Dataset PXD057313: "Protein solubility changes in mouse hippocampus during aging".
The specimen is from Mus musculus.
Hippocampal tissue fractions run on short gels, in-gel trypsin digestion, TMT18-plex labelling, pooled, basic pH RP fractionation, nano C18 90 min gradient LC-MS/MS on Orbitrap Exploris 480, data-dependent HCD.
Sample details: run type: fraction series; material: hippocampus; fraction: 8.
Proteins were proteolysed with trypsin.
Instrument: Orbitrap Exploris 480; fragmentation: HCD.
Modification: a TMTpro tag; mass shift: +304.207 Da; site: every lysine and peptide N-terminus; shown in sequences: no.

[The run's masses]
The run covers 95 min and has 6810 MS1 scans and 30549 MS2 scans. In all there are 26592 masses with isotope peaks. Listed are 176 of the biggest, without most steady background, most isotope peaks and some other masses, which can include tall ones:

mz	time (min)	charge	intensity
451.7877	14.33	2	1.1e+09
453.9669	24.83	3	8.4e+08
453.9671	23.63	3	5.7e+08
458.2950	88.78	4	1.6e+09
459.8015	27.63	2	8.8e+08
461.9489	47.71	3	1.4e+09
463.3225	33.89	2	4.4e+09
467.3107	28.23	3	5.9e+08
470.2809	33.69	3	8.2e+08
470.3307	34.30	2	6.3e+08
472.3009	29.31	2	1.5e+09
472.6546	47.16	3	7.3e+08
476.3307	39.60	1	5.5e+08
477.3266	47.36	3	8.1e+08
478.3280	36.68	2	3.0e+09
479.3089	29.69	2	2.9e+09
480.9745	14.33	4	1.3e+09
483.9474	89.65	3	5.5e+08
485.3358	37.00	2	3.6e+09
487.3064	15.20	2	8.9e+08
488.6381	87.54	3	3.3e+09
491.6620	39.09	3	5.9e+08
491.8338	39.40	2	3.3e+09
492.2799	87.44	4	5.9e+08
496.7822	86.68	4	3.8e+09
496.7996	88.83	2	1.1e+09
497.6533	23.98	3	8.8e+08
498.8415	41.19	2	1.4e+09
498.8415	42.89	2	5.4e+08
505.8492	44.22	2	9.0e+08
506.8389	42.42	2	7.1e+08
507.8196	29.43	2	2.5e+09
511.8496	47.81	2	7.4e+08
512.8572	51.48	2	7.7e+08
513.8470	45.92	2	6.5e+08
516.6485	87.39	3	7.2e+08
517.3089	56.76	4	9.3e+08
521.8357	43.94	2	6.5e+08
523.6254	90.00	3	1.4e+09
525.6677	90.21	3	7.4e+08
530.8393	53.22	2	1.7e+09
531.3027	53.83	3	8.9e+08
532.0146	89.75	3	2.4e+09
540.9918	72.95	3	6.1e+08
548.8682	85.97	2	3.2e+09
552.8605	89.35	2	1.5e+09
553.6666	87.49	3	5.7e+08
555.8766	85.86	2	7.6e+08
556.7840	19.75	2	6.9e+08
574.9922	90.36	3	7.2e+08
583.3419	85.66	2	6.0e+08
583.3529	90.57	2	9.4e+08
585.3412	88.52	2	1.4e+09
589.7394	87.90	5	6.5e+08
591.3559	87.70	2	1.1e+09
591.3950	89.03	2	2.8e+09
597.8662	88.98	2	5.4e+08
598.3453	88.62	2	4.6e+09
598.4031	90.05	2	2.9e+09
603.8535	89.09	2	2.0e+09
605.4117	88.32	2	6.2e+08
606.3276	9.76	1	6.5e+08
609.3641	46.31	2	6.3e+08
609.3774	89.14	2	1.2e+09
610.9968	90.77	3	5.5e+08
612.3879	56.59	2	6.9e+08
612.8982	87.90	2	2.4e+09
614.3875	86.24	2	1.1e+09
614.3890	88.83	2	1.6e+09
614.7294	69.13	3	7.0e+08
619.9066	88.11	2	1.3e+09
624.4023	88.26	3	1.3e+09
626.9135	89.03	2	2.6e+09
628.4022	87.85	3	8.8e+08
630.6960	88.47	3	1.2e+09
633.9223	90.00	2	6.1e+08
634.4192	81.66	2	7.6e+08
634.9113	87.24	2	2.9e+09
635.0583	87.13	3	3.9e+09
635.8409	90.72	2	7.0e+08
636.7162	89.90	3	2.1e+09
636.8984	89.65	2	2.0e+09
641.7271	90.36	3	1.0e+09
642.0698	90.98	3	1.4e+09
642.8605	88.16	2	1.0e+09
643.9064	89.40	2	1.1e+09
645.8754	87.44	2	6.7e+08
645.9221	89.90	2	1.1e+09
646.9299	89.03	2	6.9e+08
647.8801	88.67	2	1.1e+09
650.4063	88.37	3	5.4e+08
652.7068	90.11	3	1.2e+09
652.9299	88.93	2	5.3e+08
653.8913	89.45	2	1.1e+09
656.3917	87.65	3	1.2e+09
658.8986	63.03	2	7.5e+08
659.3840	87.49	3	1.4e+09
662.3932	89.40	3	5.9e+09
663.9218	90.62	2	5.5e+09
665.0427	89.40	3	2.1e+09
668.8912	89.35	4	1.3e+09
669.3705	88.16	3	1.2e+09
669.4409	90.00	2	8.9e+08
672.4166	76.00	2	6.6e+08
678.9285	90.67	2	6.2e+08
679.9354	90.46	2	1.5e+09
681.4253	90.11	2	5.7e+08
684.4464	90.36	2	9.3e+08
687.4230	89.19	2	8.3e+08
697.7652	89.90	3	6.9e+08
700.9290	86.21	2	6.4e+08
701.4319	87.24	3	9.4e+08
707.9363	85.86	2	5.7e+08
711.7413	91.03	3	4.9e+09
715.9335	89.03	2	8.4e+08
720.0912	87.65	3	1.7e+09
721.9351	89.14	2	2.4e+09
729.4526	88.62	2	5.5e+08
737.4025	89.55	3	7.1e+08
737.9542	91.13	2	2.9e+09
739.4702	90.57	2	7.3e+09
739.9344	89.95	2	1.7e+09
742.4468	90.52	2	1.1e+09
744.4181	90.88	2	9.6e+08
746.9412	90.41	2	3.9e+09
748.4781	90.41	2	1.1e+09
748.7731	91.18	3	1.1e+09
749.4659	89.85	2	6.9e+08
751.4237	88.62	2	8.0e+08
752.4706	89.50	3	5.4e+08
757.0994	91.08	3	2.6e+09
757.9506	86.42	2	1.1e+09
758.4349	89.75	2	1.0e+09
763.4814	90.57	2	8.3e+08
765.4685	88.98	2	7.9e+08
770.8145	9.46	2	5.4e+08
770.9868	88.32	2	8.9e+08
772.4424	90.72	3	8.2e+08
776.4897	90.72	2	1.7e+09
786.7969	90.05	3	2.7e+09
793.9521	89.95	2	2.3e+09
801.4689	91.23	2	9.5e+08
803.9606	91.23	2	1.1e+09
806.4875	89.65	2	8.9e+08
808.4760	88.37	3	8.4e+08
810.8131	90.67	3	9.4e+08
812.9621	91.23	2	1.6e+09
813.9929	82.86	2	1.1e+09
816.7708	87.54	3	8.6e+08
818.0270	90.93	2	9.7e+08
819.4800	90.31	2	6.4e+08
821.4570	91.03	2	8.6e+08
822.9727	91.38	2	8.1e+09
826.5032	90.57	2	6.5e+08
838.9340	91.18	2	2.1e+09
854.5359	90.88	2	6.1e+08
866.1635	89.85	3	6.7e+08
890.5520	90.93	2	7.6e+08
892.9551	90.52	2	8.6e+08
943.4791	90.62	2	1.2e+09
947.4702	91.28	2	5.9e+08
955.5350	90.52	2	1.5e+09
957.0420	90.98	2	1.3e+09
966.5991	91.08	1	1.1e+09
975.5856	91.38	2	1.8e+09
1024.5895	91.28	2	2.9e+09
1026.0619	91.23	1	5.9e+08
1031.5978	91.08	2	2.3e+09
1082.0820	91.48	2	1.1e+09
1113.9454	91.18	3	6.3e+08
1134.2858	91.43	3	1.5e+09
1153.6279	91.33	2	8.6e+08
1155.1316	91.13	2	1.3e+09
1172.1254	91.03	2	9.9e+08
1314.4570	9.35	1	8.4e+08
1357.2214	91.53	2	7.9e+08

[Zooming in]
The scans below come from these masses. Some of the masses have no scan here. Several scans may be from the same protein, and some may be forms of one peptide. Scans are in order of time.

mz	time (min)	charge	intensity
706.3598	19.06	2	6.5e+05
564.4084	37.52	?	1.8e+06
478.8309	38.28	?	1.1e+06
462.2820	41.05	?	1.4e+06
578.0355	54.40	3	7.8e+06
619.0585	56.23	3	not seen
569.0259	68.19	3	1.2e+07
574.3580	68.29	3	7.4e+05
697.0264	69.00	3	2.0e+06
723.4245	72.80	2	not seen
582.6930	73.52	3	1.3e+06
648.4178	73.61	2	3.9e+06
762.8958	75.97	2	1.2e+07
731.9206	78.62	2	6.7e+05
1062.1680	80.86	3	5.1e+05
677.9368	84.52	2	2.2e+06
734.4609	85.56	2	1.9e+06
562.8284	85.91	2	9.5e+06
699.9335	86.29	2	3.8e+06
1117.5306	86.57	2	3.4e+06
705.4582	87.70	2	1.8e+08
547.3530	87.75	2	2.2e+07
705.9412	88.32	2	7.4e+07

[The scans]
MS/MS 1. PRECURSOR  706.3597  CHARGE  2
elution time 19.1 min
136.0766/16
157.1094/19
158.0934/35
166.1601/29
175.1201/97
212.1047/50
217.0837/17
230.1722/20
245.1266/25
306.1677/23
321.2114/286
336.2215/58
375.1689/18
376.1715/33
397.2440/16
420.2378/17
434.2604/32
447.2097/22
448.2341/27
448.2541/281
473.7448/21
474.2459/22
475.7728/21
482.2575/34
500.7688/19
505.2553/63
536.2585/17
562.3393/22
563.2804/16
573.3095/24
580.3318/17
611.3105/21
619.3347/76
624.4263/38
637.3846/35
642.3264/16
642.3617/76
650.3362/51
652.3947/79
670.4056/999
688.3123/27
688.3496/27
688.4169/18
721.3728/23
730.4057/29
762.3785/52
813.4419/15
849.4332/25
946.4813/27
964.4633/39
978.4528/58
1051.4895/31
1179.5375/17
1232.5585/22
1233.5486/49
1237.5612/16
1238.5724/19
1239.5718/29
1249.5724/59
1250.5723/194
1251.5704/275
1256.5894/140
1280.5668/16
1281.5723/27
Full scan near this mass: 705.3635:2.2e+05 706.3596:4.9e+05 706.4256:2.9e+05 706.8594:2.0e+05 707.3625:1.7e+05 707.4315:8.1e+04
Candidate: ESEAQDSVSR 99%
Peak identities:
175.1201,y1
448.2541,y4
563.2804,y5
762.3785,y7
978.4528,y9
434.2604,b1
650.3362,b3
721.3728,b4
849.4332,b5
964.4633,b6
1051.4895,b7
157.1094,y1-H2O
158.0934,y1-NH3
245.1266,y2-NH3

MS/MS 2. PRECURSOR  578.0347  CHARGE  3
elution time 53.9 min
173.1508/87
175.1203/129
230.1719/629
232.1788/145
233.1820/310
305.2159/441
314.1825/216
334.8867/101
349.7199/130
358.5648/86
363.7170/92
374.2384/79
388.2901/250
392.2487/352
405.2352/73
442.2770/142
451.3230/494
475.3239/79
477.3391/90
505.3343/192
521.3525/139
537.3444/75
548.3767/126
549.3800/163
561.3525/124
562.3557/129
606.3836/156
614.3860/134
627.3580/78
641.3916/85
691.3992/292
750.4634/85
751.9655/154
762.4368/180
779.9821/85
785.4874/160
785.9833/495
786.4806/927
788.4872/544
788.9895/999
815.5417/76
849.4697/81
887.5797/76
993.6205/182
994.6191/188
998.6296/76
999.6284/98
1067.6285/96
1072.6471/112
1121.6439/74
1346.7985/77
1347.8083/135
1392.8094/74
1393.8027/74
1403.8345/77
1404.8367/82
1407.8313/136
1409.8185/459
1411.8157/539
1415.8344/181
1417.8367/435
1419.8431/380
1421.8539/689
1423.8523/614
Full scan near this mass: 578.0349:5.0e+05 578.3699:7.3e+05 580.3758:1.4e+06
Candidate: SIGEASKK 99%
Peak identities:
451.3230,y1
521.3525,y4^2
614.3860,y6^2
392.2487,b1
505.3343,b2
562.3557,b3
691.3992,b4
762.4368,b5
849.4697,b6
641.3916,b7^2
477.3391,a2
305.2159,tag ion

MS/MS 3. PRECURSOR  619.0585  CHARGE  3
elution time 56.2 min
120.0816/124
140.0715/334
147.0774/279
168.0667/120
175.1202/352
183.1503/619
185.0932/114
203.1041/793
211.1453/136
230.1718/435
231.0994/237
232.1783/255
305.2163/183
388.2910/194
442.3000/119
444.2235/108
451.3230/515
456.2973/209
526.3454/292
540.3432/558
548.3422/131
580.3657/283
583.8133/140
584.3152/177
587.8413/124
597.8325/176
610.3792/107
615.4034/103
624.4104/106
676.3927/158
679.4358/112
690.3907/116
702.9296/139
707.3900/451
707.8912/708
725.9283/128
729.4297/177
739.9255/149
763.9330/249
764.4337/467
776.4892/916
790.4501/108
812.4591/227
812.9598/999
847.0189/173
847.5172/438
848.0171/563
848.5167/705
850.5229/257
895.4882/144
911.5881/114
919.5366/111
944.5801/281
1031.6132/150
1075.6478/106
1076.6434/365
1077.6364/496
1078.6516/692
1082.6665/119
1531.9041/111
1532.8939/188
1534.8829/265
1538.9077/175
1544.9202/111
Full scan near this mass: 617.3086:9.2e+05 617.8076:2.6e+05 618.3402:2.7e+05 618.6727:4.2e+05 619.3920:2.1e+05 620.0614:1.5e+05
Candidate: SKSPAPVEK 99%
Peak identities:
451.3230,y1
580.3657,y2
679.4358,y3
776.4892,y4
944.5801,y6
1031.6132,y7
911.5881,b3
456.2973,b3^2
540.3432,b5^2
702.9296,b8^2
305.2163,tag ion

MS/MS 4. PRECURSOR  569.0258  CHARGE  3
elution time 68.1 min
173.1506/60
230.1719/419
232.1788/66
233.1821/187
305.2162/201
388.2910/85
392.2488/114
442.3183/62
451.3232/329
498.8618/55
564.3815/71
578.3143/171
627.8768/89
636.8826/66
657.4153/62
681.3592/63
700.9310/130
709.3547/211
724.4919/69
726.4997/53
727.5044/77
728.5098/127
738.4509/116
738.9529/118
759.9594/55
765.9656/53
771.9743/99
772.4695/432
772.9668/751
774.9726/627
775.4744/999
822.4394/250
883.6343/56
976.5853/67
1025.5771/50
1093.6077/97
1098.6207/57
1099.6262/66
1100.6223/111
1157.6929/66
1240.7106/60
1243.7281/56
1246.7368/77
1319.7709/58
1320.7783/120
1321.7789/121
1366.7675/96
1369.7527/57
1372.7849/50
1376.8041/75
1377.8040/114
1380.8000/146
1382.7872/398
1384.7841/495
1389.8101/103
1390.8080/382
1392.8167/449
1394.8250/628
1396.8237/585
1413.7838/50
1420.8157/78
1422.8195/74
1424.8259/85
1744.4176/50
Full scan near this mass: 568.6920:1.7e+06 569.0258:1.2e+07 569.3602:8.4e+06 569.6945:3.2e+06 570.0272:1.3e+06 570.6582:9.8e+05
Candidate: SGEMIKK 90%
Peak identities:
451.3232,y1
883.6343,y2
442.3183,y2^2
498.8618,y3^2
564.3815,y4^2
657.4153,y6^2
392.2488,b1
578.3143,b3
709.3547,b4
822.4394,b5
627.8768,b6^2
681.3592,a4
305.2162,tag ion

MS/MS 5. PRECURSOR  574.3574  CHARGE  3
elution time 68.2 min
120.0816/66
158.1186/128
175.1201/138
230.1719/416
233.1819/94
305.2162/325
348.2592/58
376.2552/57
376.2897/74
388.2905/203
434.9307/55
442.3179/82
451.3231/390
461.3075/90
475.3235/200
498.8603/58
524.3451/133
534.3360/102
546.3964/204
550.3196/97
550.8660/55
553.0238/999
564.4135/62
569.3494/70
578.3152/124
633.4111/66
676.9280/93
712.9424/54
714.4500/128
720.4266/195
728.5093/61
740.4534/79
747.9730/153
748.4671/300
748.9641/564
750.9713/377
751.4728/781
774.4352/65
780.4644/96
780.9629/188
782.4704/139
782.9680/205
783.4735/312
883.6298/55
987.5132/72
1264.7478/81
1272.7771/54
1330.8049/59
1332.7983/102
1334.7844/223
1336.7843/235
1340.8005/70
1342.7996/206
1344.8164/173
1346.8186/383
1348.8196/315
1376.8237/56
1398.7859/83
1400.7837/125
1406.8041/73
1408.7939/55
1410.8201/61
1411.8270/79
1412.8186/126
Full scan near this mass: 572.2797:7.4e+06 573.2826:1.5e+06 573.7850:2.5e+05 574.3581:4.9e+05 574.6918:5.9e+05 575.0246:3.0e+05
Relative to scan 4, this peptide measures about 15.99 Da heavier. Shared peaks include that scan's b3, y1, y2, y2^2 and y3^2.
Candidate: SGEM[Oxidation]IKK 90%
Peak identities:
451.3231,y1
883.6298,y2
442.3179,y2^2
498.8603,y3^2
578.3152,b3
774.4352,b5-CH4SO
550.3196,a3
553.0238,prec-CH4SO^3
305.2162,tag ion

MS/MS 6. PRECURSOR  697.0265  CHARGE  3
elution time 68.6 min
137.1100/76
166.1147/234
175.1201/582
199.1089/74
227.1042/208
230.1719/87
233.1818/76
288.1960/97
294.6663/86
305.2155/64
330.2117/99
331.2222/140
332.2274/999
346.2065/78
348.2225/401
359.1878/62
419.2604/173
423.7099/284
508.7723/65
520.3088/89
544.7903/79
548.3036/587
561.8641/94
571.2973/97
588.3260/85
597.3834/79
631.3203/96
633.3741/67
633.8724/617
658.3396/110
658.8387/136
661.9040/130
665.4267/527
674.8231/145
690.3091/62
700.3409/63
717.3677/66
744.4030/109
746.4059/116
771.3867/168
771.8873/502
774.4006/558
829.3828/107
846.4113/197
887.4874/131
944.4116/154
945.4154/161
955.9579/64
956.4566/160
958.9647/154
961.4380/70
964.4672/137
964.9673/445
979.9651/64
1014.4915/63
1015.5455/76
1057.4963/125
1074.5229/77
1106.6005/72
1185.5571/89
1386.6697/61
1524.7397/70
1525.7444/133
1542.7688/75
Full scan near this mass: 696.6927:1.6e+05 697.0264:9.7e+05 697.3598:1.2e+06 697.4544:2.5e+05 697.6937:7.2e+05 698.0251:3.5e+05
Candidate: NEPELQLDEEQERR 99%
Peak identities:
175.1201,y1
331.2222,y2
166.1147,y2^2
588.3260,y4
294.6663,y4^2
717.3677,y5
359.1878,y5^2
846.4113,y6
423.7099,y6^2
961.4380,y7
1074.5229,y8
658.3396,y10^2
771.3867,y12^2
419.2604,b1
548.3036,b2
774.4006,b4
887.4874,b5
1015.5455,b6
571.2973,y4-NH3
700.3409,y5-NH3
829.3828,y6-NH3
944.4116,y7-NH3
1057.4963,y8-NH3
1185.5571,y9-NH3
1524.7397,y12-NH3
520.3088,a2
746.4059,a4
199.1089,int. EP-CO
227.1042,int. EP
305.2155,tag ion
658.8387,y10^2 isotope
945.4154,y7-NH3 isotope

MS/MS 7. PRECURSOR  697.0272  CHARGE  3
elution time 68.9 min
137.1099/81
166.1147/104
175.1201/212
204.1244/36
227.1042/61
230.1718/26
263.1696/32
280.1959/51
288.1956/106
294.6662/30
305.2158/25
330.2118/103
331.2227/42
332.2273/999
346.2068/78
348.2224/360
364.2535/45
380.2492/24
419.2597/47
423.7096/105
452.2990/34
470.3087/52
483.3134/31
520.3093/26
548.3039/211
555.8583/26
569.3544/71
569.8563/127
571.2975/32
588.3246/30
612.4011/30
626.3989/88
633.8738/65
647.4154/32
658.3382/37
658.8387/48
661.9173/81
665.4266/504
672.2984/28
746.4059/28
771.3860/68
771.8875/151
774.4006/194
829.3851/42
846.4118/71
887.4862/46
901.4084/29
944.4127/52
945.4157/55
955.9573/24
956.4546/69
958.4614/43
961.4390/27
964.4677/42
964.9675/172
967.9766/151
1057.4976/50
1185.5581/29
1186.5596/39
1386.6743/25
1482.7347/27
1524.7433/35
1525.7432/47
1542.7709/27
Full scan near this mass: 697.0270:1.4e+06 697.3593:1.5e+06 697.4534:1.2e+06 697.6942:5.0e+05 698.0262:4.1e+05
Same precursor as scan 6 and at about the same time. Recurring here: scan 6's y2^2, y4, y4^2, y6, y6^2, y7, y10^2 and y12^2.
Candidate: NEPELQLDEEQERR 99%
Peak identities:
175.1201,y1
331.2227,y2
166.1147,y2^2
588.3246,y4
294.6662,y4^2
846.4118,y6
423.7096,y6^2
961.4390,y7
658.3382,y10^2
771.3860,y12^2
419.2597,b1
548.3039,b2
774.4006,b4
887.4862,b5
571.2975,y4-NH3
829.3851,y6-NH3
944.4127,y7-NH3
1057.4976,y8-NH3
1185.5581,y9-NH3
1524.7433,y12-NH3
520.3093,a2
746.4059,a4
305.2158,tag ion
658.8387,y10^2 isotope
945.4157,y7-NH3 isotope
1186.5596,y9-NH3 isotope
1525.7432,y12-NH3 isotope

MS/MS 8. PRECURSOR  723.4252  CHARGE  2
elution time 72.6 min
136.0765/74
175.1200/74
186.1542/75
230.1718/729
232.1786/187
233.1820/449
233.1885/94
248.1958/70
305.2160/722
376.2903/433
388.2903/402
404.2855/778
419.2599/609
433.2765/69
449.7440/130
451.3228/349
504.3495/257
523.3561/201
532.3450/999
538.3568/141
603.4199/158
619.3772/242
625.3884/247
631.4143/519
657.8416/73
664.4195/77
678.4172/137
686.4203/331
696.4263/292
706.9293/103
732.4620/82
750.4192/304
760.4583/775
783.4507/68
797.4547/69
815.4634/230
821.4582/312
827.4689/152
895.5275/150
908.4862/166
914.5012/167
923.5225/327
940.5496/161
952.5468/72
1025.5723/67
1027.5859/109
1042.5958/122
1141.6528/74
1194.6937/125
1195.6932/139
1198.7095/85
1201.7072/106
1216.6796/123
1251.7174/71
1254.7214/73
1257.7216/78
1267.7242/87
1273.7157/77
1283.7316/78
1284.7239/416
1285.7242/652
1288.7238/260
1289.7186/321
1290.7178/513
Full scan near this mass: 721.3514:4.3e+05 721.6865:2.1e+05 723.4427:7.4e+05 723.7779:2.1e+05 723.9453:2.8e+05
Candidate: NISMASSK 99%
Peak identities:
451.3228,y1
538.3568,y2
625.3884,y3
696.4263,y4
827.4689,y5
914.5012,y6
1027.5859,y7
419.2599,b1
532.3450,b2
619.3772,b3
750.4192,b4
821.4582,b5
908.4862,b6
678.4172,y4-H2O
504.3495,a2
305.2160,tag ion

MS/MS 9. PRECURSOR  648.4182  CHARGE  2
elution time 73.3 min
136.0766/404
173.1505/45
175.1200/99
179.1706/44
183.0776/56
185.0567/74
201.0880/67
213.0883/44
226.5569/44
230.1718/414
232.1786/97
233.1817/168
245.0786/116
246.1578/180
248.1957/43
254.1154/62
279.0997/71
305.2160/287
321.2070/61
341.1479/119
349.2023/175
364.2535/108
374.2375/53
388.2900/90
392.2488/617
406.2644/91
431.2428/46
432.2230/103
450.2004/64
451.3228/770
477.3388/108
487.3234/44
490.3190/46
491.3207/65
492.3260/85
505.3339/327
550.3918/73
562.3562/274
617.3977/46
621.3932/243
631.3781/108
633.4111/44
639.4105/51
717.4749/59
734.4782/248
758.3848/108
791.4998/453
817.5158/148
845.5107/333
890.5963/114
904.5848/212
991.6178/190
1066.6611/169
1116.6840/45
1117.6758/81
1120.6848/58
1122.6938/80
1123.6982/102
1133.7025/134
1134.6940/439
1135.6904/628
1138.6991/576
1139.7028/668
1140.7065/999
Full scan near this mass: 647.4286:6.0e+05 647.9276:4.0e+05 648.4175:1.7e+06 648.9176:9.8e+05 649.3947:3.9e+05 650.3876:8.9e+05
Candidate: SIGSPVK 98%
Peak identities:
451.3228,y1
550.3918,y2
734.4782,y4
791.4998,y5
904.5848,y6
392.2488,b1
505.3339,b2
562.3562,b3
845.5107,b6
487.3234,b2-H2O
631.3781,b4-H2O
364.2535,a1
477.3388,a2
817.5158,a6
639.4105,prec-H2O^2
305.2160,tag ion

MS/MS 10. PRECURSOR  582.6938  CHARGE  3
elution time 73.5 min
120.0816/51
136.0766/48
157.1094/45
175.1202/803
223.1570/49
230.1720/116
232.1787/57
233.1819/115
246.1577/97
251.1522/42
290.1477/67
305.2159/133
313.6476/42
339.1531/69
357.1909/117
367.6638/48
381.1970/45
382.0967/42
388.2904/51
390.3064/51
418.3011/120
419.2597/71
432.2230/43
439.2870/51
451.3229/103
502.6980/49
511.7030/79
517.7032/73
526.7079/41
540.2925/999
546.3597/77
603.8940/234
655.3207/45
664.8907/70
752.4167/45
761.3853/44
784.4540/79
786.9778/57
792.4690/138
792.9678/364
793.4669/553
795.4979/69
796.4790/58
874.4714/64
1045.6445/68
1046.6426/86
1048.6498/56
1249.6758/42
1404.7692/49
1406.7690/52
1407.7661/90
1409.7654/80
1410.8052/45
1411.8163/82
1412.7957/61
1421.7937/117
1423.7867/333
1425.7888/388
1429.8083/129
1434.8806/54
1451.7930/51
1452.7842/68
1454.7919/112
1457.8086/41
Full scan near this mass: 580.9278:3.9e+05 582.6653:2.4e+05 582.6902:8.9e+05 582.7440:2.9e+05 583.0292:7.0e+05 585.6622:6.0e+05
Candidate: IQLKDHIDR 99%
Peak identities:
175.1202,y1
290.1477,y2
540.2925,y4
655.3207,y5
664.8907,y8^2
418.3011,b1
546.3597,b2
603.8940,b5^2
157.1094,y1-H2O
390.3064,a1
305.2159,tag ion

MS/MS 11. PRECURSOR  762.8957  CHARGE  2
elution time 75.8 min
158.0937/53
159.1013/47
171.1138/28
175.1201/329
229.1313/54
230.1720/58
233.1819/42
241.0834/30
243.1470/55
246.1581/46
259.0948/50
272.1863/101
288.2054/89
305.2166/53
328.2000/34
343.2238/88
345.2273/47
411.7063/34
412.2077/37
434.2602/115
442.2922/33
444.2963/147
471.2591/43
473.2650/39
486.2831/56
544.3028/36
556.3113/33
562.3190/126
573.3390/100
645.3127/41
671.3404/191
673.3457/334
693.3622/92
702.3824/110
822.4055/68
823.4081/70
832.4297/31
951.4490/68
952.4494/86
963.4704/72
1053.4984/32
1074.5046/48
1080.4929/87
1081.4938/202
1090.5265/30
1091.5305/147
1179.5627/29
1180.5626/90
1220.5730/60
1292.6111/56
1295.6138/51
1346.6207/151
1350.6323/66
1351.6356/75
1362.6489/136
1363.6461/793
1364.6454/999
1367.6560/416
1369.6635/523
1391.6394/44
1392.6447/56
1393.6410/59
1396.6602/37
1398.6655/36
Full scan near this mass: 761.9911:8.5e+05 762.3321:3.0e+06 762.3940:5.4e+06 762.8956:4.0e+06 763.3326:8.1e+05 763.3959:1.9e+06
Candidate: EQMEEEVVAR with an M+1 precursor 90%
Peak identities:
175.1201,y1
246.1581,y2
345.2273,y3
444.2963,y4
573.3390,y5
702.3824,y6
1090.5265,y9
434.2602,b1
562.3190,b2
693.3622,b3
822.4055,b4
951.4490,b5
1080.4929,b6
1179.5627,b7
158.0937,y1-NH3
229.1313,y2-NH3
328.2000,y3-NH3
556.3113,y5-NH3
305.2166,tag ion
823.4081,b4 isotope
1180.5626,b7 isotope
Another precursor seems to contribute: EQM[Oxidation]NEELRR (2+), giving b5 952.4494, y7 963.4704, b6 1081.4938, y8 1091.5305

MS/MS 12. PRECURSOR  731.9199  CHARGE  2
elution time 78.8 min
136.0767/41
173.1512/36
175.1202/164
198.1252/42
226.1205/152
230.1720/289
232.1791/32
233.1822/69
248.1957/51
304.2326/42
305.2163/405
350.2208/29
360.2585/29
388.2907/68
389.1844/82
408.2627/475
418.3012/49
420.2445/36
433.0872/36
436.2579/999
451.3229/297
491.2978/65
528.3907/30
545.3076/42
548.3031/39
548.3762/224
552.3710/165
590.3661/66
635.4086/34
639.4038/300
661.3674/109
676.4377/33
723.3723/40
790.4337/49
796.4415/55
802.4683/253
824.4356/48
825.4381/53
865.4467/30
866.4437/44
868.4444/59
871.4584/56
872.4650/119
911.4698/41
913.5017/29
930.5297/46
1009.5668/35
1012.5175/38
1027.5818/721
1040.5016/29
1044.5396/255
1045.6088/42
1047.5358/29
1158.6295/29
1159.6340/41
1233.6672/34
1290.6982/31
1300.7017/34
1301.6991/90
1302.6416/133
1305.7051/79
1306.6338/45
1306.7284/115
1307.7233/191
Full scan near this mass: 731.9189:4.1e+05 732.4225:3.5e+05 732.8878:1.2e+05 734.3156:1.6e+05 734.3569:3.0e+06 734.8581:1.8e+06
Candidate: MPQYSTK 99%
Peak identities:
451.3229,y1
552.3710,y2
639.4038,y3
802.4683,y4
930.5297,y5
1027.5818,y6
436.2579,b1
661.3674,b3
824.4356,b4
911.4698,b5
1012.5175,b6
913.5017,y5-NH3
1009.5668,y6-H2O
408.2627,a1
796.4415,a4
198.1252,int. PQ-CO
226.1205,int. PQ
389.1844,int. PQY
136.0767,immonium Y
305.2163,tag ion

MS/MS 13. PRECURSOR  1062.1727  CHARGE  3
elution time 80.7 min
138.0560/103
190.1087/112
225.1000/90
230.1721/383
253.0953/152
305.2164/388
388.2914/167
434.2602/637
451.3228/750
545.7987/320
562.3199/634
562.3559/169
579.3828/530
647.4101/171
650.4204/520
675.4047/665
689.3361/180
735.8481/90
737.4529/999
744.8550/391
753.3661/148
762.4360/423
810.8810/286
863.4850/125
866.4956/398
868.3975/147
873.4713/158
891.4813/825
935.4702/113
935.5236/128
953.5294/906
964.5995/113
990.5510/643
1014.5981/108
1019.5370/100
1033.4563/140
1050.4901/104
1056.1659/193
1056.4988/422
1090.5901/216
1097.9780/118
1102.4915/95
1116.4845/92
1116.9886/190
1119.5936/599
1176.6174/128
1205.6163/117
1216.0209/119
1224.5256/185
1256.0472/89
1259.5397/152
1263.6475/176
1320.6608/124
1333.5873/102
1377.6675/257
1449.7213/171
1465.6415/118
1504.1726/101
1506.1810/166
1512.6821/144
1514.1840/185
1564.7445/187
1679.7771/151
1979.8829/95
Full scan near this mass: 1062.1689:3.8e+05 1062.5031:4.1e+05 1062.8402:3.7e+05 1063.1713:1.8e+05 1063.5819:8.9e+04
Candidate: EQLSEVEGSGEDDQGDDHSESAQK 99%
Peak identities:
451.3228,y1
579.3828,y2
650.4204,y3
737.4529,y4
866.4956,y5
953.5294,y6
1090.5901,y7
545.7987,y7^2
1205.6163,y8
1377.6675,y10
689.3361,y10^2
753.3661,y11^2
810.8810,y12^2
868.3975,y13^2
1033.4563,y17^2
1097.9780,y18^2
434.2602,b1
562.3199,b2
675.4047,b3
762.4360,b4
891.4813,b5
990.5510,b6
1119.5936,b7
1176.6174,b8
1263.6475,b9
1320.6608,b10
1449.7213,b11
1564.7445,b12
1679.7771,b13
1979.8829,b16
1116.4845,b18^2
1224.5256,b20^2
562.3559,y2-NH3
935.5236,y6-H2O
744.8550,y11-NH3^2
873.4713,b5-H2O
1216.0209,b20-NH3^2
647.4101,a3
863.4850,a5
1056.1659,prec-H2O^3
1056.4988,prec-NH3^3
225.1000,int. HS
253.0953,int. DH
305.2164,tag ion
1116.9886,b18^2 isotope

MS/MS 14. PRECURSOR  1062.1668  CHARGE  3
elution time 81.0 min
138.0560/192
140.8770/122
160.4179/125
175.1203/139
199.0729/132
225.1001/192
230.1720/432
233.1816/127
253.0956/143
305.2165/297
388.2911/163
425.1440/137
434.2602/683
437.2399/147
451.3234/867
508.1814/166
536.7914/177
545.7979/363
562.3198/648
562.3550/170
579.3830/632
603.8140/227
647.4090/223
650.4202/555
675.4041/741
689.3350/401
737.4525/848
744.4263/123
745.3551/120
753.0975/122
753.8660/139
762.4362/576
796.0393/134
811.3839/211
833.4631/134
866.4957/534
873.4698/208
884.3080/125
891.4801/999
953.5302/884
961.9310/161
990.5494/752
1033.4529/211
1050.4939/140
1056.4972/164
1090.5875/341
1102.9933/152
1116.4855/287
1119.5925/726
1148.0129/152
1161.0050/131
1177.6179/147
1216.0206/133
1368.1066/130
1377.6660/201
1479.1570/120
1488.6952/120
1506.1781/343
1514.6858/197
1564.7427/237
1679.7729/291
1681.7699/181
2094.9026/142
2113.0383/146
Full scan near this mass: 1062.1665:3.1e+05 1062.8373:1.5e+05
Same precursor as scan 13 and at about the same time. Shared peaks include scan 13's y4, y5, y6, y7, y7^2, y10, y10^2 and y17^2.
Candidate: EQLSEVEGSGEDDQGDDHSESAQK 99%
Peak identities:
451.3234,y1
579.3830,y2
650.4202,y3
737.4525,y4
866.4957,y5
953.5302,y6
1090.5875,y7
545.7979,y7^2
1377.6660,y10
689.3350,y10^2
1033.4529,y17^2
434.2602,b1
562.3198,b2
675.4041,b3
762.4362,b4
891.4801,b5
990.5494,b6
1119.5925,b7
1564.7427,b12
1679.7729,b13
2094.9026,b17
1116.4855,b18^2
562.3550,y2-NH3
536.7914,y7-H2O^2
1488.6952,y11-NH3
744.4263,b4-H2O
873.4698,b5-H2O
1216.0206,b20-NH3^2
647.4090,a3
1056.4972,prec-NH3^3
225.1001,int. HS
253.0956,int. DH
425.1440,int. GDDH
305.2165,tag ion

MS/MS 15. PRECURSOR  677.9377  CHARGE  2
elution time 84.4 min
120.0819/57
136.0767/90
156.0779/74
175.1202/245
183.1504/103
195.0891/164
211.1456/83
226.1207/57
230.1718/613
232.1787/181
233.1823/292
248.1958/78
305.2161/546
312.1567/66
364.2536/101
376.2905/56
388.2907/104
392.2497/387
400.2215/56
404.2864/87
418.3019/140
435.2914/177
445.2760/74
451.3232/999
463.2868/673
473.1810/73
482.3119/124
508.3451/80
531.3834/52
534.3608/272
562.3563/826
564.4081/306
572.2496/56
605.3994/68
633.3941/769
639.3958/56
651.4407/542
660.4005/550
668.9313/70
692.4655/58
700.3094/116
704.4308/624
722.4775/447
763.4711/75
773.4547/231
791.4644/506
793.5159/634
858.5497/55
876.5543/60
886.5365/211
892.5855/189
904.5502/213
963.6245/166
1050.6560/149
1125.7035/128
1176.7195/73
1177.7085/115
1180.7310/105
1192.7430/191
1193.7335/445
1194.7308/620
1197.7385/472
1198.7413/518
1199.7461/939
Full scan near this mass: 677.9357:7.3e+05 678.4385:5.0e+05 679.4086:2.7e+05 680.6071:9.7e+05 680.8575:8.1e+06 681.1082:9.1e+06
Candidate: SAVAASLK 99%
Peak identities:
451.3232,y1
564.4081,y2
651.4407,y3
722.4775,y4
793.5159,y5
892.5855,y6
963.6245,y7
482.3119,y7^2
392.2497,b1
463.2868,b2
562.3563,b3
633.3941,b4
704.4308,b5
791.4644,b6
904.5502,b7
445.2760,b2-H2O
773.4547,b6-H2O
886.5365,b7-H2O
364.2536,a1
435.2914,a2
534.3608,a3
605.3994,a4
763.4711,a6
876.5543,a7
668.9313,prec-H2O^2
305.2161,tag ion

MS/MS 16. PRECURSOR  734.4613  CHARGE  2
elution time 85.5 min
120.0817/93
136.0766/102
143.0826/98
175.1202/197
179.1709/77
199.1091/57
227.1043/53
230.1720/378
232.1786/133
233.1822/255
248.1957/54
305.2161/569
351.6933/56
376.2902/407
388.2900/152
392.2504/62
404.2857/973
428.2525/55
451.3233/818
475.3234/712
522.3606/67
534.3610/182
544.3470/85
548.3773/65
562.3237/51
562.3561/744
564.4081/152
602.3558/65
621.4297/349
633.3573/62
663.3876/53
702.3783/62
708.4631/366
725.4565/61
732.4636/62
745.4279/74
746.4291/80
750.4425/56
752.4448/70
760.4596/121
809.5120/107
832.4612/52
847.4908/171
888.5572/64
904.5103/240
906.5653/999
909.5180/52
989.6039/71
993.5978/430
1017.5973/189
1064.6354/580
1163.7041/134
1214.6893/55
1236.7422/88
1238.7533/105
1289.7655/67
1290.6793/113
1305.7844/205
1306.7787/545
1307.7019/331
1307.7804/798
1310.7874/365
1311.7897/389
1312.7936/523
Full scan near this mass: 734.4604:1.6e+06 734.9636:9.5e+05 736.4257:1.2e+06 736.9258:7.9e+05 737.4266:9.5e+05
Candidate: VASPTSGLK 99%
Peak identities:
451.3233,y1
564.4081,y2
621.4297,y3
708.4631,y4
809.5120,y5
906.5653,y6
993.5978,y7
1064.6354,y8
404.2857,b1
475.3234,b2
562.3561,b3
760.4596,b5
847.4908,b6
904.5103,b7
1017.5973,b8
888.5572,y6-H2O
544.3470,b3-H2O
376.2902,a1
534.3610,a3
732.4636,a5
989.6039,a8
725.4565,prec-H2O^2
199.1091,int. PT
305.2161,tag ion

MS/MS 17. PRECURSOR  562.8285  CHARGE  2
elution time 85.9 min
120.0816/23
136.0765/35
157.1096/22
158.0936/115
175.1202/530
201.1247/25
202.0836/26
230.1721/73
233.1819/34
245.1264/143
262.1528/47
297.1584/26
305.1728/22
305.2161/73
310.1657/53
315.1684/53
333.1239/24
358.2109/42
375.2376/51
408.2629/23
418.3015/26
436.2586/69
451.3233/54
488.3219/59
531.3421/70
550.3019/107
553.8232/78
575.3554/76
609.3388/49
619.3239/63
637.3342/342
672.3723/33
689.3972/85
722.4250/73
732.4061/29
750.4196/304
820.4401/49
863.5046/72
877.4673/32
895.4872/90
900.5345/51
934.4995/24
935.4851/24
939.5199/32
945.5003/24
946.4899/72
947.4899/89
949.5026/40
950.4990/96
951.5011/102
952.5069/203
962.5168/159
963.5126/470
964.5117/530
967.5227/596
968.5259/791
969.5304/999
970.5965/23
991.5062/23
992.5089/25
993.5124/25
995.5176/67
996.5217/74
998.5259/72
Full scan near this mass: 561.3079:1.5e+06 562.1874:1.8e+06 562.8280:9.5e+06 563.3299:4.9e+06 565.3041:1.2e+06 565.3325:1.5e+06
Candidate: MNSLLSR 99%
Peak identities:
175.1202,y1
262.1528,y2
375.2376,y3
488.3219,y4
575.3554,y5
689.3972,y6
436.2586,b1
550.3019,b2
637.3342,b3
750.4196,b4
863.5046,b5
157.1096,y1-H2O
158.0936,y1-NH3
245.1264,y2-NH3
358.2109,y3-NH3
672.3723,y6-NH3
619.3239,b3-H2O
732.4061,b4-H2O
408.2629,a1
609.3388,a3
722.4250,a4
553.8232,prec-H2O^2
297.1584,int. NSL-H2O
315.1684,int. NSL
305.2161,tag ion

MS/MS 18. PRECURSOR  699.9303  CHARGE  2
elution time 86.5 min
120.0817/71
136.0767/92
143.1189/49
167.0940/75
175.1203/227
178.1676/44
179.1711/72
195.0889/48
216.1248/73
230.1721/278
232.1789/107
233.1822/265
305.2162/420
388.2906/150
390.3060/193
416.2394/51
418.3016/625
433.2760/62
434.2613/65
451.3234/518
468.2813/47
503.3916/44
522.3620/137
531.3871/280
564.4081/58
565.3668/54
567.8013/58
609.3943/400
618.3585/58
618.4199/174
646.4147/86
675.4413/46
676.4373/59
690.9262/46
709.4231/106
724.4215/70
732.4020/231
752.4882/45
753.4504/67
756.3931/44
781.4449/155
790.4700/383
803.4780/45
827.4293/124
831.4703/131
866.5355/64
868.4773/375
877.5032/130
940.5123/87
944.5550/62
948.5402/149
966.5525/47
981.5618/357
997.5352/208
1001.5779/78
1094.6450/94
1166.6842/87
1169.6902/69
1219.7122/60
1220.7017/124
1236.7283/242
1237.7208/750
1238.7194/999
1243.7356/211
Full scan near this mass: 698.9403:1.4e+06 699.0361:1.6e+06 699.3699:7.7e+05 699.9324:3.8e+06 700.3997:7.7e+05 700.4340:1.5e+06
Candidate: LLSGDSAK 99%
Peak identities:
451.3234,y1
522.3620,y2
609.3943,y3
724.4215,y4
781.4449,y5
868.4773,y6
981.5618,y7
418.3016,b1
531.3871,b2
618.4199,b3
675.4413,b4
790.4700,b5
877.5032,b6
948.5402,b7
390.3060,a1
503.3916,a2
690.9262,prec-H2O^2
305.2162,tag ion

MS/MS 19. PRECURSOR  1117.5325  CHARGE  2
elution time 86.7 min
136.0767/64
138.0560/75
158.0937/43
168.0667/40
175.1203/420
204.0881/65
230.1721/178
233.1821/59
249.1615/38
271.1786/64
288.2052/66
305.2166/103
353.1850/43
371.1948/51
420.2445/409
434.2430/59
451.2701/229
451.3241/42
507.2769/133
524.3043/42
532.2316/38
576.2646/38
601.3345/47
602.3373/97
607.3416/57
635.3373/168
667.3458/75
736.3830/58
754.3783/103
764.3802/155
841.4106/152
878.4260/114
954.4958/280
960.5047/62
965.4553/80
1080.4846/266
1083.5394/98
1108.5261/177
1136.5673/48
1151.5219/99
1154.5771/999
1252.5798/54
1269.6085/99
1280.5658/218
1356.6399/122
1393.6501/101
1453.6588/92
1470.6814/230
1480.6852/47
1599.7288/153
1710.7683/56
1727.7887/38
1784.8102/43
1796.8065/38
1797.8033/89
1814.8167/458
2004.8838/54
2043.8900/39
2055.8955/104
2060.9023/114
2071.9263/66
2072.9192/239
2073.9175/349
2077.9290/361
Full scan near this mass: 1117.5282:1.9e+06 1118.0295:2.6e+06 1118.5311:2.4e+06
Candidate: DSQENSDAELSSSEYIR 99%
Peak identities:
175.1203,y1
288.2052,y2
451.2701,y3
667.3458,y5
754.3783,y6
841.4106,y7
954.4958,y8
1083.5394,y9
1154.5771,y10
1269.6085,y11
1356.6399,y12
1470.6814,y13
1599.7288,y14
1727.7887,y15
1814.8167,y16
420.2445,b1
507.2769,b2
635.3373,b3
764.3802,b4
878.4260,b5
965.4553,b6
1080.4846,b7
1151.5219,b8
1280.5658,b9
1393.6501,b10
1480.6852,b11
158.0937,y1-NH3
271.1786,y2-NH3
434.2430,y3-NH3
1136.5673,y10-H2O
1252.5798,y11-NH3
1453.6588,y13-NH3
1710.7683,y15-NH3
1796.8065,y16-H2O
1797.8033,y16-NH3
607.3416,a3
736.3830,a4
1108.5261,prec-H2O^2
136.0767,immonium Y
305.2166,tag ion

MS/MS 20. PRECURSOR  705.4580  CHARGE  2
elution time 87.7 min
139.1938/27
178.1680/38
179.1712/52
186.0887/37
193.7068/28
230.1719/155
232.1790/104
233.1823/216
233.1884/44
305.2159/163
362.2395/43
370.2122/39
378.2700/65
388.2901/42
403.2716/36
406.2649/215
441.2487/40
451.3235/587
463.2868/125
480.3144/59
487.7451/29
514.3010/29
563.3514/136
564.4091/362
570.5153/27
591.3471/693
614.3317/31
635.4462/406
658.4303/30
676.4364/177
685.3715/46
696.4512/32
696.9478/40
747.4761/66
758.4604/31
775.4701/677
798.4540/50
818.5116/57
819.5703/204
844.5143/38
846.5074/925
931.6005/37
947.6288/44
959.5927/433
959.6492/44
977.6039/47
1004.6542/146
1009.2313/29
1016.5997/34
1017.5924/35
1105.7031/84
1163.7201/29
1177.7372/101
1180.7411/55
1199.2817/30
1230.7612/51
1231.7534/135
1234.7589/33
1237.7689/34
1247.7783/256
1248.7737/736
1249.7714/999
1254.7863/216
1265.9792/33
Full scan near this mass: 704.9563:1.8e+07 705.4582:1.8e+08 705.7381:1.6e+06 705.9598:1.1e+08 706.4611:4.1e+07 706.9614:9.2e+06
Candidate: TGQLAAIK 98%
Peak identities:
451.3235,y1
564.4091,y2
635.4462,y3
819.5703,y5
947.6288,y6
1004.6542,y7
406.2649,b1
463.2868,b2
591.3471,b3
775.4701,b5
846.5074,b6
959.5927,b7
378.2700,a1
563.3514,a3
747.4761,a5
818.5116,a6
931.6005,a7
696.4512,prec-H2O^2
696.9478,prec-NH3^2
186.0887,int. GQ
370.2122,int. GQLA
305.2159,tag ion

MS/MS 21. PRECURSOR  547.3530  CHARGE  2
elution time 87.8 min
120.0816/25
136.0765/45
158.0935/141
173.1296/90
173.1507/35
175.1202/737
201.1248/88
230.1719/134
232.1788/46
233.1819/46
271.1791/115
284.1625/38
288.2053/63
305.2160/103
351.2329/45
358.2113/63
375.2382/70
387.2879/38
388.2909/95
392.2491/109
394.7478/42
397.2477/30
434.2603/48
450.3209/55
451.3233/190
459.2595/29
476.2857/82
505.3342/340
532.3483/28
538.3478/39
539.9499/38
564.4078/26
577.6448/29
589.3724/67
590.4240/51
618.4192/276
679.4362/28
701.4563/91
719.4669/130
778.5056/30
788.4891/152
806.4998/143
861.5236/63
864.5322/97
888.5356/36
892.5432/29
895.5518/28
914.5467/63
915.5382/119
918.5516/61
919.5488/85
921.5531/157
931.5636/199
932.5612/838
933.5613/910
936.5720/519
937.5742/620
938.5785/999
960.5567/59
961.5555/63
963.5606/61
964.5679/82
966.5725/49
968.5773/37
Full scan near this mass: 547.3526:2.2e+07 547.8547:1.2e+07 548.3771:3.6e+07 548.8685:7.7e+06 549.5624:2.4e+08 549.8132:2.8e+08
Candidate: SLITSIR 80%; else SILTSLR 5%
Mass alone cannot separate the I and L versions.
Peak identities, taking the likeliest candidate:
175.1202,y1
288.2053,y2
375.2382,y3
476.2857,y4
589.3724,y5
392.2491,b1
505.3342,b2
618.4192,b3
719.4669,b4
806.4998,b5
158.0935,y1-NH3
271.1791,y2-NH3
358.2113,y3-NH3
459.2595,y4-NH3
701.4563,b4-H2O
788.4891,b5-H2O
590.4240,a3
778.5056,a5
538.3478,prec-H2O^2
305.2160,tag ion

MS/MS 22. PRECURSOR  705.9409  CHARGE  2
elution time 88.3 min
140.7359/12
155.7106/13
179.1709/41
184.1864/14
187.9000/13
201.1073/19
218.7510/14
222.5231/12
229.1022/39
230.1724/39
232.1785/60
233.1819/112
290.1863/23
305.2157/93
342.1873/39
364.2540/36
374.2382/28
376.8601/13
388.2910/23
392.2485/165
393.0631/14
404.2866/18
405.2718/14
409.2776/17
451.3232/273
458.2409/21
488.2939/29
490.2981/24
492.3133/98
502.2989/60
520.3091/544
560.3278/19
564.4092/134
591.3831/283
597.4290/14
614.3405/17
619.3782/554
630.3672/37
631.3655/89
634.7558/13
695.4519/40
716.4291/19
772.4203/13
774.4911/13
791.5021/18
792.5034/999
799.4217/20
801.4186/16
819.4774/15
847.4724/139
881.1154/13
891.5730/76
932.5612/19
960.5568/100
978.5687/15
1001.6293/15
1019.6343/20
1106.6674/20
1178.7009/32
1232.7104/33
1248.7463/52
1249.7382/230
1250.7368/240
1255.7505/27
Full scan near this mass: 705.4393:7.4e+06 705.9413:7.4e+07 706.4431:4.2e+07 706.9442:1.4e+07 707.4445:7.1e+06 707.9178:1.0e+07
Candidate: SQVPMIK 99%
Peak identities:
451.3232,y1
564.4092,y2
695.4519,y3
792.5034,y4
891.5730,y5
1019.6343,y6
392.2485,b1
520.3091,b2
619.3782,b3
716.4291,b4
847.4724,b5
960.5568,b6
774.4911,y4-H2O
502.2989,b2-H2O
364.2540,a1
492.3133,a2
591.3831,a3
819.4774,a5
932.5612,a6
201.1073,int. PM-CO
229.1022,int. PM
342.1873,int. PMI
305.2157,tag ion

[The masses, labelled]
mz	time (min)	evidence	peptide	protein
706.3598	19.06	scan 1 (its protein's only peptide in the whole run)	ESEAQDSVSR	Rps6kc1 (rests on one peptide)
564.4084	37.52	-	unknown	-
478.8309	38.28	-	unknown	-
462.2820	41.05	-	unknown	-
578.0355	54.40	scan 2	SIGEASKK	Tln2
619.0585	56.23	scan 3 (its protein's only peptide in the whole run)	SKSPAPVEK	Znf608 (rests on one peptide)
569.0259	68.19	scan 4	SGEMIKK	Khsrp
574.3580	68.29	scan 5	SGEM[Oxidation]IKK	Khsrp
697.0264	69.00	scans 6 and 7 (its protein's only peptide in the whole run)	NEPELQLDEEQERR	Cadps2 (rests on one peptide)
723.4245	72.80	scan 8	NISMASSK	Tln2
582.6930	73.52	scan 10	IQLKDHIDR	Mink1 (or a close relative)
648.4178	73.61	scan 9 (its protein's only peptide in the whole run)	SIGSPVK	Tmx3 (rests on one peptide)
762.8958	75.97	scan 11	EQMEEEVVAR with an M+1 precursor	Myh14
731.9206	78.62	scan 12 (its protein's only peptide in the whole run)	MPQYSTK	Gpr34 (rests on one peptide)
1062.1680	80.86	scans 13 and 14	EQLSEVEGSGEDDQGDDHSESAQK	Usp4
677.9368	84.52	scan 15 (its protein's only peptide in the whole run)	SAVAASLK	Skic3 (rests on one peptide)
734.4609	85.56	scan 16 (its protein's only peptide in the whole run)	VASPTSGLK	Irs2 (rests on one peptide)
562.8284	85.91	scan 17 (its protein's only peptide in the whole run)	MNSLLSR	Arxes1 (rests on one peptide)
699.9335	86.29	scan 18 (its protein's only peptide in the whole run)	LLSGDSAK	Eloa (rests on one peptide)
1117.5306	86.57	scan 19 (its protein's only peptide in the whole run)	DSQENSDAELSSSEYIR	Champ1 (rests on one peptide)
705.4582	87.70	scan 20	TGQLAAIK	Mink1 (or a close relative)
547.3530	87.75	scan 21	SLITSIR (I or L uncertain)	Tln2 (or a close relative)
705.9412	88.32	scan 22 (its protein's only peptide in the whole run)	SQVPMIK	Traf3 (rests on one peptide)

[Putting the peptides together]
- Scans 2, 8 and 21: 3 peptides of Talin-2 (Tln2, Q71LX4). These scans cover residues 1218-1225, 1310-1317 and 1649-1655 of its 2375 residues. 1 of the peptides could also come from a close relative.
- Scans 10 and 20: 2 peptides of Misshapen-like kinase 1 (Mink1, Q9JM52). These scans cover residues 47-54 and 300-308 of its 1308 residues. Each could also come from a close relative.